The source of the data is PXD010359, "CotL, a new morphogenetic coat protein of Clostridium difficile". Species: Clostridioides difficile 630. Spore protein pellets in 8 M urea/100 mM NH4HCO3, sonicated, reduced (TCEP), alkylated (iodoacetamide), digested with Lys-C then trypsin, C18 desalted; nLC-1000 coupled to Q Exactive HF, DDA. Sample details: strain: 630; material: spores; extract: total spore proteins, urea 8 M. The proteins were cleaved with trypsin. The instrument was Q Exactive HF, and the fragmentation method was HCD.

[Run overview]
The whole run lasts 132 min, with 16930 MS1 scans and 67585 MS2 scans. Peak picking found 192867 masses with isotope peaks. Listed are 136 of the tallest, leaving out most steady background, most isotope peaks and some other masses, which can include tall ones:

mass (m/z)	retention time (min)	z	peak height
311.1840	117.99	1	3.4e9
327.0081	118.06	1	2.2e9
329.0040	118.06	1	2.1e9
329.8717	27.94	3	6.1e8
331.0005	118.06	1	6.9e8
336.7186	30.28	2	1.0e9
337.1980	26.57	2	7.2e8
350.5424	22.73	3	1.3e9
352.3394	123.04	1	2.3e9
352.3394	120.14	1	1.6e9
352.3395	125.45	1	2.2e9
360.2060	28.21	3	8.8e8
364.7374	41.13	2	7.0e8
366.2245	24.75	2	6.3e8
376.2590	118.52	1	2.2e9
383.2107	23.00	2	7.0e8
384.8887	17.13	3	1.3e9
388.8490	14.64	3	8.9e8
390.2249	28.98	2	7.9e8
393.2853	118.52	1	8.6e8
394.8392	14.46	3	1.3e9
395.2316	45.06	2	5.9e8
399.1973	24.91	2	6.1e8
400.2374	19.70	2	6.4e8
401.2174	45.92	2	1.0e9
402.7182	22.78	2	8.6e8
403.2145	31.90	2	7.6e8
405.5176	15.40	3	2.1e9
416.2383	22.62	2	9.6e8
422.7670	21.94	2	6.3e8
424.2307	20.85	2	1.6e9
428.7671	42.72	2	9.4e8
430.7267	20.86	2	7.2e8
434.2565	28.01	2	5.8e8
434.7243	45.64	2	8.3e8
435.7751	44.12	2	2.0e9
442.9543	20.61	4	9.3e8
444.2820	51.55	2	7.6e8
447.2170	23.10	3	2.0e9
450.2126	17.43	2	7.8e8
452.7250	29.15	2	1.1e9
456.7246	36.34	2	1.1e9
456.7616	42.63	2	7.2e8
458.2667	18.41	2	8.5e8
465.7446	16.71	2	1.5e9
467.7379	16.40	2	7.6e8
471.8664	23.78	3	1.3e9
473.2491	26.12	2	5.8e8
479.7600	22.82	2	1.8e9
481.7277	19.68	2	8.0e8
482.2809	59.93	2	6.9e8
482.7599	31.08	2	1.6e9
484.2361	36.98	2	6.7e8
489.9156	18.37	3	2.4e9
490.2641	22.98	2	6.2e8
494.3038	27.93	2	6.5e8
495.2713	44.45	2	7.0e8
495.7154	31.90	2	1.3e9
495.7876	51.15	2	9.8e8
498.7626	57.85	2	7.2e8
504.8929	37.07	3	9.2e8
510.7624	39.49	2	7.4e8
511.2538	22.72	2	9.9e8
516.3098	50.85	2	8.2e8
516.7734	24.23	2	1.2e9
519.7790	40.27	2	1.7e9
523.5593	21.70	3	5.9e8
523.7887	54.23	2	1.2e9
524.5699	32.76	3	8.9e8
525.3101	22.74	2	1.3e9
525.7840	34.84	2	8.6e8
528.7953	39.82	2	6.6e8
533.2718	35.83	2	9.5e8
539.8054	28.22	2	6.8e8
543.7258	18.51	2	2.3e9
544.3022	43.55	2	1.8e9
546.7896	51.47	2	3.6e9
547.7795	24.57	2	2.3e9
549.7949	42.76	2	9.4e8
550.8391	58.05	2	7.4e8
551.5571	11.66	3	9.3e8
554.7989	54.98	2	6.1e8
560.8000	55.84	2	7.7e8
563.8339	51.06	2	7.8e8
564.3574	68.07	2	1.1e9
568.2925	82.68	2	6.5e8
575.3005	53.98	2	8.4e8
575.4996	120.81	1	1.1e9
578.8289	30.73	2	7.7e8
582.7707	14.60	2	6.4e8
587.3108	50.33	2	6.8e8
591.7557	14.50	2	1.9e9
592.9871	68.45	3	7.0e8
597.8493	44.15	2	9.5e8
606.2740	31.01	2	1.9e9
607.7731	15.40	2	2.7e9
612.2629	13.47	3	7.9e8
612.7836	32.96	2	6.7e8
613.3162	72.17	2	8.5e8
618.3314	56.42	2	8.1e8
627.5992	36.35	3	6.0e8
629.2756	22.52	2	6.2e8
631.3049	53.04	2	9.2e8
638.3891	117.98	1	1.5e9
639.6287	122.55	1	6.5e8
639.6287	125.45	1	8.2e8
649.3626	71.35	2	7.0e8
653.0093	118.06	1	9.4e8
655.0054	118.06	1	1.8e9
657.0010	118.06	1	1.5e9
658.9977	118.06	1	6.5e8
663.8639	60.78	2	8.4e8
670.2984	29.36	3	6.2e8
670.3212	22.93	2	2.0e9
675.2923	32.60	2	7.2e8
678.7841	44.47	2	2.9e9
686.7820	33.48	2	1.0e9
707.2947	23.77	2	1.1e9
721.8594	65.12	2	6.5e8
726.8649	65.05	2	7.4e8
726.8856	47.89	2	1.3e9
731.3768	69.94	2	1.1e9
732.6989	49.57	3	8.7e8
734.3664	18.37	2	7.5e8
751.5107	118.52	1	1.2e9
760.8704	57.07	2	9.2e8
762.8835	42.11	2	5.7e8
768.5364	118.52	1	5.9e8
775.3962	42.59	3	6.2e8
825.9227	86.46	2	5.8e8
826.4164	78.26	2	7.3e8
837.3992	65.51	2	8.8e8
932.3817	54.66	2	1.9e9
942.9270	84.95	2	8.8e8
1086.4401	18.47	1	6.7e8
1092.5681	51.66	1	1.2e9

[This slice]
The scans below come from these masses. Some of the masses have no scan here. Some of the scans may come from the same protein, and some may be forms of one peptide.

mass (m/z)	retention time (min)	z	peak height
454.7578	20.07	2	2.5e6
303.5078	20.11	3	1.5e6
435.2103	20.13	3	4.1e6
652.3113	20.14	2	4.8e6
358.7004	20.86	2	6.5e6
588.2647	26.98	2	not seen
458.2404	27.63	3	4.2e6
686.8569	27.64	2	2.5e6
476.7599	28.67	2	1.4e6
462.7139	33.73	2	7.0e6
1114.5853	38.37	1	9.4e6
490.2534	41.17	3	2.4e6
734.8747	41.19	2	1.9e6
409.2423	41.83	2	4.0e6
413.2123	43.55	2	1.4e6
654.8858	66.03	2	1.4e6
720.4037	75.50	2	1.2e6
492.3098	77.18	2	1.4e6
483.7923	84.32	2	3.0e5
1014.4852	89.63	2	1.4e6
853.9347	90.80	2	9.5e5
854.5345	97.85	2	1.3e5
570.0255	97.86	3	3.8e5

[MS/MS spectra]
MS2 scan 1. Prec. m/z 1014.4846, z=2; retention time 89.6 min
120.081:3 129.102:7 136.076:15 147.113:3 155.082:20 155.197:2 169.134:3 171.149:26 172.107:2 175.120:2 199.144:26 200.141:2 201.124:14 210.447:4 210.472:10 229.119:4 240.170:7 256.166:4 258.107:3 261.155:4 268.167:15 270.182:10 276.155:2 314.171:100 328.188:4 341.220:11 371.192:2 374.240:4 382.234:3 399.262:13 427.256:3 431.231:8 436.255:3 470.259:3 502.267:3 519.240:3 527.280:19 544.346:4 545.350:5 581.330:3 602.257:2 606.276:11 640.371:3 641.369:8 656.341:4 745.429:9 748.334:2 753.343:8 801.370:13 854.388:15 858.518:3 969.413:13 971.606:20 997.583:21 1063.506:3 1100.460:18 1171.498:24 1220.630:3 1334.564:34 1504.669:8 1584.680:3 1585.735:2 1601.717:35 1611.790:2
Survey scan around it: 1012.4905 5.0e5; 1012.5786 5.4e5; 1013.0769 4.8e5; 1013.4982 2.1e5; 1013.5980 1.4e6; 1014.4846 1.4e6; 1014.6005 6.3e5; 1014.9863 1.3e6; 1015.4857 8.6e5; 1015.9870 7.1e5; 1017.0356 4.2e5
Possible identities:
1) VVDLPGIYAMDTFSNEEK | 0.99
Source protein: Ferrous iron transport protein B (feoB2, Q180B7)
Ions assigned:
147.113,y1
276.155,y2
519.240,y4
606.276,y5
753.343,y6
854.388,y7
969.413,y8
1100.460,y9
1171.498,y10
1334.564,y11
1504.669,y13
1601.717,y14
801.370,y14 2+
199.144,b2
314.171,b3
427.256,b4
581.330,b6
129.102,y1-H2O
1584.680,y14-NH3
171.149,a2
399.262,a4
155.082,int PG
201.124,int DL-CO
229.119,int DL
268.167,int LPG
328.188,int VDL
431.231,int PGIY
502.267,int PGIYA
120.081,imm(F)
136.076,imm(Y)

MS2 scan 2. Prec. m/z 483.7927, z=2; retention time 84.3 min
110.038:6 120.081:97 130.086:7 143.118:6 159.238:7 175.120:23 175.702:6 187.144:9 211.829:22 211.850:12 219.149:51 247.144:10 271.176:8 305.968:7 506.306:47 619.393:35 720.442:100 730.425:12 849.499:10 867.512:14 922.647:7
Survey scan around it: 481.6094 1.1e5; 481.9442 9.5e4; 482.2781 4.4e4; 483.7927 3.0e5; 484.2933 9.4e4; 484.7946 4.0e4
Possible identities:
1) VFTIAFIR | 0.99
Source protein: Hydroxyacid dehydrogenase (CD630_28110, Q183P7)
Ions assigned:
175.120,y1
506.306,y4
619.393,y5
720.442,y6
867.512,y7
247.144,b2
271.176,y2-NH3
849.499,y7-H2O
219.149,a2
120.081,imm(F)

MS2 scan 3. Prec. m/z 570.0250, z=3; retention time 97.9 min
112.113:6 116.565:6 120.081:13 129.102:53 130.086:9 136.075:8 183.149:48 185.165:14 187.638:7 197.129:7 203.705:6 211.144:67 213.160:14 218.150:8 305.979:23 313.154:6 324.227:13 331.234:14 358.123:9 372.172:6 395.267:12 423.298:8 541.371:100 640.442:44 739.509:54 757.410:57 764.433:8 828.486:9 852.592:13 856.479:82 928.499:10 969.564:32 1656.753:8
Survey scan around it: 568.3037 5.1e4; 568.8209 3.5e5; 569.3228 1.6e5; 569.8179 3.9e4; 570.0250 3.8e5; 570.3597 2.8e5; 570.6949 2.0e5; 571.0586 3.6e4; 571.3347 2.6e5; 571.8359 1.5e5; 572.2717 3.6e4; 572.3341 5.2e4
Possible identities:
1) KLSEELGVIVVPIIAK | 0.90
Source protein: Ferrous iron transport protein B (feoB2, Q180B7)
Ions assigned:
218.150,y2
331.234,y3
541.371,y5
640.442,y6
739.509,y7
852.592,y8
757.410,b7
856.479,b8
969.564,b9
129.102,y1-H2O
130.086,y1-NH3
828.486,a8
183.149,int PI-CO
185.165,int VI-CO
197.129,int VP
211.144,int PI
213.160,int VI
324.227,int PII
395.267,int PIIA
423.298,int VPII

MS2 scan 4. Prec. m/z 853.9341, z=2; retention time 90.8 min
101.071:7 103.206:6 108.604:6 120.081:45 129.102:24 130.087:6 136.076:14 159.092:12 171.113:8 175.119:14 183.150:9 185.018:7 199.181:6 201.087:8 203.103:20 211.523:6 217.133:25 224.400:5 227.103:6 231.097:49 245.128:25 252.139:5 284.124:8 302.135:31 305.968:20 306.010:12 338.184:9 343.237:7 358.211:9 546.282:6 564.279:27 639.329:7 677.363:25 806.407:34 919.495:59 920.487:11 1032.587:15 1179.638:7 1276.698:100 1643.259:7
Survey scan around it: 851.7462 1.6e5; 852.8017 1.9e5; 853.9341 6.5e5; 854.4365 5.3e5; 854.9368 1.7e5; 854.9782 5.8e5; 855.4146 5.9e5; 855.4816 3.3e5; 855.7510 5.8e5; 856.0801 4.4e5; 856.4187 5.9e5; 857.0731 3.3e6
Possible identities:
1) TEAEPFILELPEYR | 0.99
Source protein: Ferrous iron transport protein B (feoB2, Q180B7)
Ions assigned:
175.119,y1
338.184,y2
564.279,y4
677.363,y5
806.407,y6
919.495,y7
1179.638,y9
1276.698,y10
231.097,b2
302.135,b3
284.124,b3-H2O
203.103,a2
201.087,int EA
217.133,int PF-CO
227.103,int EP
245.128,int PF
358.211,int PFI
120.081,imm(F)
136.076,imm(Y)

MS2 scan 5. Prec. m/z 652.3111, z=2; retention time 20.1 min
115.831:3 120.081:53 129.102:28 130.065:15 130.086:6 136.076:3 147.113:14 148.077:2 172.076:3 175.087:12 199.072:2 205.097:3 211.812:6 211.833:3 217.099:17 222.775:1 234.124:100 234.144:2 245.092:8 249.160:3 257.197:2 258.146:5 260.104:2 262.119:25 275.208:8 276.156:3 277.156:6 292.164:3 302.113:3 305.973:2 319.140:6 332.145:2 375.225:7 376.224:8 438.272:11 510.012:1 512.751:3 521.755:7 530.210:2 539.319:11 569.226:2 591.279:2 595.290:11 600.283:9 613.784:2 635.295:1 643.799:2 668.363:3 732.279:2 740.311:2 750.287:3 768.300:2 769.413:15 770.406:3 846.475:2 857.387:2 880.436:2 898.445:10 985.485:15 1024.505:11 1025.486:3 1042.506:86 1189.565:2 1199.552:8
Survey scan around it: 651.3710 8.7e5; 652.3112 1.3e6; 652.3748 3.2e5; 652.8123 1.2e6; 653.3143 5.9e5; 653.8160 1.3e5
Possible identities:
1) NFGSETETYKK | 0.99
Source protein: Ferrous iron transport protein B (feoB2, Q180B7)
Ions assigned:
147.113,y1
275.208,y2
438.272,y3
539.319,y4
668.363,y5
769.413,y6
898.445,y7
985.485,y8
1042.506,y9
521.755,y9 2+
1189.565,y10
595.290,y10 2+
262.119,b2
319.140,b3
129.102,y1-H2O
130.086,y1-NH3
257.197,y2-H2O
880.436,y7-H2O
1024.505,y9-H2O
1025.486,y9-NH3
512.751,y9-H2O 2+
245.092,b2-NH3
302.113,b3-NH3
234.124,a2
643.799,p-NH3 2+
205.097,int FG
292.164,int YK
332.145,int TET
120.081,imm(F)
136.076,imm(Y)

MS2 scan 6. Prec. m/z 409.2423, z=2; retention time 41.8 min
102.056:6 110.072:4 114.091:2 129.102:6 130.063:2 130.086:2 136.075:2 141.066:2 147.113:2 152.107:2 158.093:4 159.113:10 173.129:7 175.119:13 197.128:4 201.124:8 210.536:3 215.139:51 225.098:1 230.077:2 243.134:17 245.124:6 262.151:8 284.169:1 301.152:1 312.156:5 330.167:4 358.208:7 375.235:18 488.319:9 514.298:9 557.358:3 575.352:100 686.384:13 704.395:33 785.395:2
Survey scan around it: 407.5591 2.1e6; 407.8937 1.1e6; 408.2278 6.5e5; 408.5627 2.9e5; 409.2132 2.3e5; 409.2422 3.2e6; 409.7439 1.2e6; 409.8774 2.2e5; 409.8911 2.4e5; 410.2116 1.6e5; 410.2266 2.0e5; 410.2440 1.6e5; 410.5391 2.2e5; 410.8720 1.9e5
Possible identities:
1) LESILSR | 0.99
Source protein: Ferrous iron transport protein B (feoB2, Q180B7)
Ions assigned:
175.119,y1
262.151,y2
375.235,y3
488.319,y4
575.352,y5
704.395,y6
243.134,b2
330.167,b3
158.093,y1-NH3
245.124,y2-NH3
358.208,y3-NH3
686.384,y6-H2O
312.156,b3-H2O
215.139,a2
173.129,int SI-CO
201.124,int SI
102.056,imm(E)

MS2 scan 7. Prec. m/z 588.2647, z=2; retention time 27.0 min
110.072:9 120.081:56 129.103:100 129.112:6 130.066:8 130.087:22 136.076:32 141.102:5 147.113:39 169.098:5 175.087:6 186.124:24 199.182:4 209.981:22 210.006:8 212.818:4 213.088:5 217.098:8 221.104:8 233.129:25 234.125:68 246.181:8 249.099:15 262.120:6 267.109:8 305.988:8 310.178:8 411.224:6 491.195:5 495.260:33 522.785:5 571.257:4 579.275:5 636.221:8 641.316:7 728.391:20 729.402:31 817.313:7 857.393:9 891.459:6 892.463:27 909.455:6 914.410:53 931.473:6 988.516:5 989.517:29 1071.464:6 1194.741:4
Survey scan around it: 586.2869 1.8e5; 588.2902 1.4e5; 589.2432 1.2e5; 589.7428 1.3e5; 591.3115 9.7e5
Relative to scan 5, this peptide measures about 128.09 Da lighter. Shared peaks include that scan's b2 and y1. Moved by the same mass: that scan's y3 to 310.178 (y2 here), y4 to 411.224 (y3 here), y6 to 641.316 (y5 here), y8 to 857.393 (y7 here), y9 to 914.410 (y8 here).
Possible identities:
1) NFGSETETYK | 0.99
Source protein: Ferrous iron transport protein B (feoB2, Q180B7)
Ions assigned:
147.113,y1
310.178,y2
411.224,y3
641.316,y5
857.393,y7
914.410,y8
262.120,b2
129.103,y1-H2O
130.087,y1-NH3
234.125,a2
120.081,imm(F)
136.076,imm(Y)

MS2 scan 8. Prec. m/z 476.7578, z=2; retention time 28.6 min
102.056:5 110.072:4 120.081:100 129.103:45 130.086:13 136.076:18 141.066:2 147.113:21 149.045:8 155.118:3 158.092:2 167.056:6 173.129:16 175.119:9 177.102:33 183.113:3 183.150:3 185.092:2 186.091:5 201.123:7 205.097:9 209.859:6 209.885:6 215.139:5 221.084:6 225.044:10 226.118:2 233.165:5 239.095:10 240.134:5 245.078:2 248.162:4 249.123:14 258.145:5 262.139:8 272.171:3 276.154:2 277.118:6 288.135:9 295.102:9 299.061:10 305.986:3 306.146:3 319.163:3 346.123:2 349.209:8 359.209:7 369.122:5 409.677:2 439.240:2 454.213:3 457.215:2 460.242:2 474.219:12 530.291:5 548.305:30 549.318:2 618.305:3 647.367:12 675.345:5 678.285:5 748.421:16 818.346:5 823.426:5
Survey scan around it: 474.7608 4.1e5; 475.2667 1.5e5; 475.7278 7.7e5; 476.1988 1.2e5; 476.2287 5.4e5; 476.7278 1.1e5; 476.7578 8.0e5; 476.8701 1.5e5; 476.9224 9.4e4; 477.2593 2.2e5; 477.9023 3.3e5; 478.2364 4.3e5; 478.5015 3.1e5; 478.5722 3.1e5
Possible identities:
1) GFTVAQTTK | 0.99
Source protein: Hydroxyacid dehydrogenase (CD630_28110, Q183P7)
Ions assigned:
147.113,y1
248.162,y2
349.209,y3
548.305,y5
647.367,y6
748.421,y7
205.097,b2
306.146,b3
129.103,y1-H2O
130.086,y1-NH3
460.242,y4-NH3
530.291,y5-H2O
439.240,y8-H2O 2+
288.135,b3-H2O
177.102,a2
173.129,int TV-CO
183.113,int TV-H2O
201.123,int TV
249.123,int FT
120.081,imm(F)

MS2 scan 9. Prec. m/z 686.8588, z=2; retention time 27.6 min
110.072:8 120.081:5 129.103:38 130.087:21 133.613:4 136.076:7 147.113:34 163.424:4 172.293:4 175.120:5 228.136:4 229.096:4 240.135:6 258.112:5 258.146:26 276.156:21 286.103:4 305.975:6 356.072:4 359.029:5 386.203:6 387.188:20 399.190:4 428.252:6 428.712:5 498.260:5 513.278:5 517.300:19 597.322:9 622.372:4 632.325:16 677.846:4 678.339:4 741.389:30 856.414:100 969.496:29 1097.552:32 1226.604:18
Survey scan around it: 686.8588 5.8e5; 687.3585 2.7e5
Possible identities:
1) LNREIDDIQEK | 0.99
Source protein: Zinc ribbon domain-containing protein (CD630_22420, Q185B8)
Ions assigned:
147.113,y1
276.156,y2
517.300,y4
632.325,y5
228.136,b2
513.278,b4
741.389,b6
856.414,b7
428.712,b7 2+
969.496,b8
1097.552,b9
1226.604,b10
129.103,y1-H2O
130.087,y1-NH3
258.146,y2-H2O
386.203,y3-H2O
387.188,y3-NH3
677.846,p-H2O 2+
678.339,p-NH3 2+

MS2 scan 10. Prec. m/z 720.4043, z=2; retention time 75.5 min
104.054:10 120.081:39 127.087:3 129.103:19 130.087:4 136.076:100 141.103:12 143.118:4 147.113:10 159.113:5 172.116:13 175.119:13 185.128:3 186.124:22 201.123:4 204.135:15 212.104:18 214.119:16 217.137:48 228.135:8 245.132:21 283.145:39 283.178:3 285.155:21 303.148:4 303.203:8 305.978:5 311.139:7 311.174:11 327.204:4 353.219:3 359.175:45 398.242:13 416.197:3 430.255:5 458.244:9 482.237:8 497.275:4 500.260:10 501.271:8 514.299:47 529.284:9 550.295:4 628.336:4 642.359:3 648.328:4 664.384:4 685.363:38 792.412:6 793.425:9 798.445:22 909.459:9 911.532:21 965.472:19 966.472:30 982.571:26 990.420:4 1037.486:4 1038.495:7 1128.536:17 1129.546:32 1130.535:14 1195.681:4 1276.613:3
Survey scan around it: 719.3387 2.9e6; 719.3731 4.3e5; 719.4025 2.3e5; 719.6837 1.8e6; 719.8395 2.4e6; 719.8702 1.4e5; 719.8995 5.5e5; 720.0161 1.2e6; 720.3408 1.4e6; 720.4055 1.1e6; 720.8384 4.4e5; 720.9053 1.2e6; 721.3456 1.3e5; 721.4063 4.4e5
Possible identities:
1) MINVALLGNPNVGK | 0.99
Source protein: Ferrous iron transport protein B (feoB2, Q180B7)
Ions assigned:
147.113,y1
204.135,y2
303.203,y3
514.299,y5
628.336,y6
685.363,y7
798.445,y8
911.532,y9
982.571,y10
1195.681,y12
245.132,b2
359.175,b3
458.244,b4
529.284,b5
642.359,b6
129.103,y1-H2O
130.087,y1-NH3
186.124,y2-H2O
497.275,y5-NH3
217.137,a2
285.155,int NVA
311.174,int PNV
327.204,int INV
398.242,int INVA
104.054,imm(M)

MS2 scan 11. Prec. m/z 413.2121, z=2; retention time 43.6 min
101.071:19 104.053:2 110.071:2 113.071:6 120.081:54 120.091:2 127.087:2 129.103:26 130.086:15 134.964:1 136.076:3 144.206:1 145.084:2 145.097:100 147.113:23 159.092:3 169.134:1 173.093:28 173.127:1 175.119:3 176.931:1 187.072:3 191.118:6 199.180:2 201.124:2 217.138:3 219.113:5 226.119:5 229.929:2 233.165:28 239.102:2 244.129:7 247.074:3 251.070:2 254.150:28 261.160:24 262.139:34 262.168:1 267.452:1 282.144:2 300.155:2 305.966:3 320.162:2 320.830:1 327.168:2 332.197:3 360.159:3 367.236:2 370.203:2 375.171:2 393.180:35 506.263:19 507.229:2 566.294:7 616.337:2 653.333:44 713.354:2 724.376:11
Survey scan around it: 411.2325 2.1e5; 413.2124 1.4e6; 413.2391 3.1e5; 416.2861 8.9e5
Possible identities:
1) TAFLMDK | 0.99
Source protein: Ferrous iron transport protein B (feoB2, Q180B7)
Ions assigned:
147.113,y1
262.139,y2
393.180,y3
506.263,y4
653.333,y5
327.168,y5 2+
724.376,y6
173.093,b2
320.162,b3
129.103,y1-H2O
130.086,y1-NH3
244.129,y2-H2O
375.171,y3-H2O
145.097,a2
191.118,int AF-CO
219.113,int AF
233.165,int FL-CO
247.074,int MD
261.160,int FL
332.197,int AFL
360.159,int LMD
507.229,int FLMD
104.053,imm(M)
120.081,imm(F)

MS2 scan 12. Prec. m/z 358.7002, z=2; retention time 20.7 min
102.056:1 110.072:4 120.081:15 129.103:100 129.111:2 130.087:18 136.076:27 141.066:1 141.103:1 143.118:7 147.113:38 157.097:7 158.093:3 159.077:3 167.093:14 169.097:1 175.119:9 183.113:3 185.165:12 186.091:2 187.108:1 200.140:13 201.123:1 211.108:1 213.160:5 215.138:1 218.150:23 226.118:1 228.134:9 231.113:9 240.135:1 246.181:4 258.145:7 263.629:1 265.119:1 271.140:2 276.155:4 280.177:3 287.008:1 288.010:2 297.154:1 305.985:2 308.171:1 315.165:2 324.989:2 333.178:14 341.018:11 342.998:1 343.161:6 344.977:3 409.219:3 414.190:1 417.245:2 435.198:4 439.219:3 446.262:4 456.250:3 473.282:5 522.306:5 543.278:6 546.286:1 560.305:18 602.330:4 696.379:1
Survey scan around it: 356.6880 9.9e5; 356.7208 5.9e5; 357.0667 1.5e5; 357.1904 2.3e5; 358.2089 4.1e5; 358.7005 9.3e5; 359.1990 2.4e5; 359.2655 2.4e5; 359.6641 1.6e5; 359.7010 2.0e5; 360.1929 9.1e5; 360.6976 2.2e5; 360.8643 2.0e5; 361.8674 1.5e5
Possible identities:
1) GVNIDAK | 0.95
Source protein: Ferrous iron transport protein B (feoB2, Q180B7)
Ions assigned:
147.113,y1
218.150,y2
333.178,y3
446.262,y4
560.305,y5
157.097,b2
271.140,b3
130.087,y1-NH3
200.140,y2-H2O
201.123,y2-NH3
315.165,y3-H2O
543.278,y5-NH3
129.103,a2
228.134,int NI
343.161,int NID

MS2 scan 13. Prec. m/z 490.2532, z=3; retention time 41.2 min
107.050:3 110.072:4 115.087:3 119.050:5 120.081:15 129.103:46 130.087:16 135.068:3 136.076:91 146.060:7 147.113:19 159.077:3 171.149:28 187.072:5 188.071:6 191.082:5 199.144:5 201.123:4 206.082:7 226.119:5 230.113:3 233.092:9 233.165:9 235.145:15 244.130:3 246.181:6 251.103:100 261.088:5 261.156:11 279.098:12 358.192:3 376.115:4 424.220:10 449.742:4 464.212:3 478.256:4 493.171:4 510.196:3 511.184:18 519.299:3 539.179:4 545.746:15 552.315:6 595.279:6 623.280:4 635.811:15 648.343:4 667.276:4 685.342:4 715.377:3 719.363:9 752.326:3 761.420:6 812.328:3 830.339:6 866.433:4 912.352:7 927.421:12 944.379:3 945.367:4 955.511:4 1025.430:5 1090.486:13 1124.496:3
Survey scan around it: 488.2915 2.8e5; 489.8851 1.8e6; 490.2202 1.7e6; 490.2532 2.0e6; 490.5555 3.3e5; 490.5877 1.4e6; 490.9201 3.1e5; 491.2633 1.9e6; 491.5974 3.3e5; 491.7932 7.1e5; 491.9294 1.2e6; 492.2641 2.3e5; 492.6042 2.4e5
Possible identities:
1) VVGEEGHIEC[Carbamidomethyl]IVK | 0.99
Source protein: Ribosomal processing cysteine protease Prp (CD630_11620, Q18B23)
Ions assigned:
147.113,y1
246.181,y2
519.299,y4
648.343,y5
761.420,y6
449.742,y7 2+
955.511,y8
478.256,y8 2+
635.811,y11 2+
685.342,y12 2+
199.144,b2
129.103,y1-H2O
130.087,y1-NH3
171.149,a2
110.072,imm(H)

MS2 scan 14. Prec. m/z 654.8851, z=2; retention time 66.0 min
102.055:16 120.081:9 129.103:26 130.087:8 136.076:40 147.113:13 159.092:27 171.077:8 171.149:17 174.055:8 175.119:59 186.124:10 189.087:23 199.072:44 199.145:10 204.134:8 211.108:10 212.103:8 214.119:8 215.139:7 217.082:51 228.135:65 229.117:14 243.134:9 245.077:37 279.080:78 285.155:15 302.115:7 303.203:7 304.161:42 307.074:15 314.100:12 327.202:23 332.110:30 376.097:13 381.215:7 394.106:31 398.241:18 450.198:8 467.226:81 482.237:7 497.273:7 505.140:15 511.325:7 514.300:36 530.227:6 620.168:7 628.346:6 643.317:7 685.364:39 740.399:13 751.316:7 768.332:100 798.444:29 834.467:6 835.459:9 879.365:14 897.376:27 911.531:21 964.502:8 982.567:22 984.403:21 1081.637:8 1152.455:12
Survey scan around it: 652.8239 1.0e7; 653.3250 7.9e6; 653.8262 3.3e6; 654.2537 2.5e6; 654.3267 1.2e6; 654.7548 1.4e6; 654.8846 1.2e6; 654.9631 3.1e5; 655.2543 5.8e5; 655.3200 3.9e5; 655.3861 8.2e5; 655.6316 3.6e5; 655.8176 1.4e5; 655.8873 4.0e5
Compared with scan 10, the neutral mass is about 131.04 Da lighter. The peaks in common include that scan's y2, y3, y5, y6, y7, y8, y9 and y10. Shifted by that mass: scan 10's b3 to 228.135 (b2 here), b4 to 327.202 (b3 here), b5 to 398.241 (b4 here), b6 to 511.325 (b5 here).
Possible identities:
1) INVALLGNPNVGK | 0.99
Source protein: Ferrous iron transport protein B (feoB2, Q180B7)
Ions assigned:
147.113,y1
204.134,y2
303.203,y3
514.300,y5
628.346,y6
685.364,y7
798.444,y8
911.531,y9
982.567,y10
1081.637,y11
228.135,b2
327.202,b3
398.241,b4
511.325,b5
129.103,y1-H2O
130.087,y1-NH3
186.124,y2-H2O
497.273,y5-NH3
211.108,b2-NH3
381.215,b4-NH3
285.155,int NVA

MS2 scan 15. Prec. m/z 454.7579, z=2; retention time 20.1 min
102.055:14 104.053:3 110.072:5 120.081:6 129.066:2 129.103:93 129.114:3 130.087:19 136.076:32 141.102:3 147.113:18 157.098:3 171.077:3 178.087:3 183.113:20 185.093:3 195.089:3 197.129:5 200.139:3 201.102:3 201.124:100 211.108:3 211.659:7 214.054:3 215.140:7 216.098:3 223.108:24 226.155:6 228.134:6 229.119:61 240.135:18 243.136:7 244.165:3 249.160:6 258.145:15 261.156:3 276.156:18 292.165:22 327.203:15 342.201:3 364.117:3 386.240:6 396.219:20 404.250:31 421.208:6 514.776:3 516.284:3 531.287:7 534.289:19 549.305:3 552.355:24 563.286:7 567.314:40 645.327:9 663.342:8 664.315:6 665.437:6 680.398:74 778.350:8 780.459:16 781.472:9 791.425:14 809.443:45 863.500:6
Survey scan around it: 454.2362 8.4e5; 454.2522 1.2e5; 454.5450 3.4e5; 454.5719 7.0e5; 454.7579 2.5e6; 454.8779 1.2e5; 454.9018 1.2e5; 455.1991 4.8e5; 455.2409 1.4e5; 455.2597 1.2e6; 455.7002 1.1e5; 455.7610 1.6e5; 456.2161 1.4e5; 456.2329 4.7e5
Possible identities:
1) VELYKEK | 0.99
Source protein: Zinc ribbon domain-containing protein (CD630_22420, Q185B8)
Ions assigned:
147.113,y1
276.156,y2
404.250,y3
567.314,y4
680.398,y5
809.443,y6
229.119,b2
342.201,b3
129.103,y1-H2O
130.087,y1-NH3
258.145,y2-H2O
386.240,y3-H2O
549.305,y4-H2O
791.425,y6-H2O
396.219,y6-H2O 2+
211.108,b2-H2O
201.124,a2
215.140,int EL-CO
243.136,int EL
292.165,int YK
421.208,int YKE
534.289,int ELYK
102.055,imm(E)
136.076,imm(Y)

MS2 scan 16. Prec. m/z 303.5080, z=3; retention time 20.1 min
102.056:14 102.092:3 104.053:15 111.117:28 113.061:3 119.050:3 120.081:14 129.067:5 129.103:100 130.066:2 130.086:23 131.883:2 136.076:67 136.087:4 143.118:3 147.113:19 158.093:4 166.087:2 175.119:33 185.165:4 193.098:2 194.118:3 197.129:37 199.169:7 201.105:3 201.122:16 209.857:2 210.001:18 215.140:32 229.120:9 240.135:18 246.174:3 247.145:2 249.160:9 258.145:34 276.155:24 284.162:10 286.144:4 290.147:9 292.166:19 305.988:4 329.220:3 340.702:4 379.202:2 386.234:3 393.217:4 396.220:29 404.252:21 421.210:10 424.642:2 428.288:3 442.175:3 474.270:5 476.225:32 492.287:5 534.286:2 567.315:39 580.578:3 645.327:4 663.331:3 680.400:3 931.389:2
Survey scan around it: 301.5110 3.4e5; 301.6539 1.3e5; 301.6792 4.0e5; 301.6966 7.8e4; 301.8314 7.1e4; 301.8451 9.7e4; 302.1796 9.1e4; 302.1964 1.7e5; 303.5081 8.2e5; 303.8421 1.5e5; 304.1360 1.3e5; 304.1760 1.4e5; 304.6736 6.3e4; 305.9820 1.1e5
The same neutral mass as scan 15, in a different charge state and at about the same time. Recurring here: that scan's b2, y1, y2, y3, y4 and y5.
Possible identities:
1) VELYKEK | 0.99
Source protein: Zinc ribbon domain-containing protein (CD630_22420, Q185B8)
Ions assigned:
147.113,y1
276.155,y2
404.252,y3
567.315,y4
284.162,y4 2+
680.400,y5
340.702,y5 2+
229.120,b2
129.103,y1-H2O
130.086,y1-NH3
258.145,y2-H2O
130.066,y2-NH3 2+
194.118,y3-NH3 2+
396.220,y6-H2O 2+
201.122,a2
421.210,int YKE
102.056,imm(E)
136.076,imm(Y)

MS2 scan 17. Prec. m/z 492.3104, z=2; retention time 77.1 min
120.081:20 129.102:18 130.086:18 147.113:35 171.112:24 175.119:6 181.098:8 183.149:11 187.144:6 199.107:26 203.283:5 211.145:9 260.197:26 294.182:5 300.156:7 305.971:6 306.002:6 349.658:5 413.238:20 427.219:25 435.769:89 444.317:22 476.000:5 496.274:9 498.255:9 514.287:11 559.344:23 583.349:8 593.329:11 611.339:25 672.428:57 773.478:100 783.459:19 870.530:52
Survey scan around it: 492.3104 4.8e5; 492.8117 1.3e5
Possible identities:
1) IPTIDALIK | 0.99
Source protein: Ferrous iron transport protein B (feoB2, Q180B7)
Ions assigned:
147.113,y1
260.197,y2
444.317,y4
559.344,y5
672.428,y6
773.478,y7
870.530,y8
435.769,y8 2+
211.145,b2
611.339,b6
129.102,y1-H2O
130.086,y1-NH3
294.182,b3-H2O
593.329,b6-H2O
183.149,a2
583.349,a6
171.112,int PT-CO
181.098,int PT-H2O
199.107,int PT
300.156,int IDA
413.238,int IDAL
427.219,int PTID
498.255,int PTIDA

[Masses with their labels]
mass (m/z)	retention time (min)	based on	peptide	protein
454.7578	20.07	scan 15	VELYKEK	Zinc ribbon domain-containing protein (Q185B8)
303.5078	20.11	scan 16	VELYKEK	Zinc ribbon domain-containing protein (Q185B8)
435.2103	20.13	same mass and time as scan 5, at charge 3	NFGSETETYKK	feoB2
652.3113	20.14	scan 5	NFGSETETYKK	feoB2
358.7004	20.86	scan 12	GVNIDAK	feoB2
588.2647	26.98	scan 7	NFGSETETYK	feoB2
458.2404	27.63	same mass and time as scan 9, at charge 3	LNREIDDIQEK	Zinc ribbon domain-containing protein (Q185B8)
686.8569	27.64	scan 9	LNREIDDIQEK	Zinc ribbon domain-containing protein (Q185B8)
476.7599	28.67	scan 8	GFTVAQTTK	Hydroxyacid dehydrogenase (Q183P7)
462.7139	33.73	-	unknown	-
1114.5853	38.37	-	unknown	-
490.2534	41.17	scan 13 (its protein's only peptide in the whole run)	VVGEEGHIEC[Carbamidomethyl]IVK	Ribosomal processing cysteine protease Prp (Q18B23) (rests on one peptide)
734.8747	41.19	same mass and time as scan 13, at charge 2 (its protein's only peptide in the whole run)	VVGEEGHIEC[Carbamidomethyl]IVK	Ribosomal processing cysteine protease Prp (Q18B23) (rests on one peptide)
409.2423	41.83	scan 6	LESILSR	feoB2
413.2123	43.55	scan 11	TAFLMDK	feoB2
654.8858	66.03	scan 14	INVALLGNPNVGK	feoB2
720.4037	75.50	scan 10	MINVALLGNPNVGK	feoB2
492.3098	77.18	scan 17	IPTIDALIK	feoB2
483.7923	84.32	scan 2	VFTIAFIR	Hydroxyacid dehydrogenase (Q183P7)
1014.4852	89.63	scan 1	VVDLPGIYAMDTFSNEEK	feoB2
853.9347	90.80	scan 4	TEAEPFILELPEYR	feoB2
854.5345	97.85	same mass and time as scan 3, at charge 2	KLSEELGVIVVPIIAK	feoB2
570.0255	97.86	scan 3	KLSEELGVIVVPIIAK	feoB2

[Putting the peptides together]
- Scans 1, 3, 4, 5, 6, 7, 10, 11, 12, 14 and 17: 11 peptides of Ferrous iron transport protein B (feoB2, Q180B7). These scans cover residues 1-14, 49-66, 120-142, 167-184, 301-307 and 405-427 of its 648 residues.
- Scans 2 and 8: 2 peptides of Hydroxyacid dehydrogenase (CD630_28110, Q183P7). These scans cover residues 84-92 and 253-260 of its 478 residues.
- Scans 9, 15 and 16: 2 peptides of Zinc ribbon domain-containing protein (CD630_22420, Q185B8). These scans cover residues 27-33 and 36-46 of its 163 residues.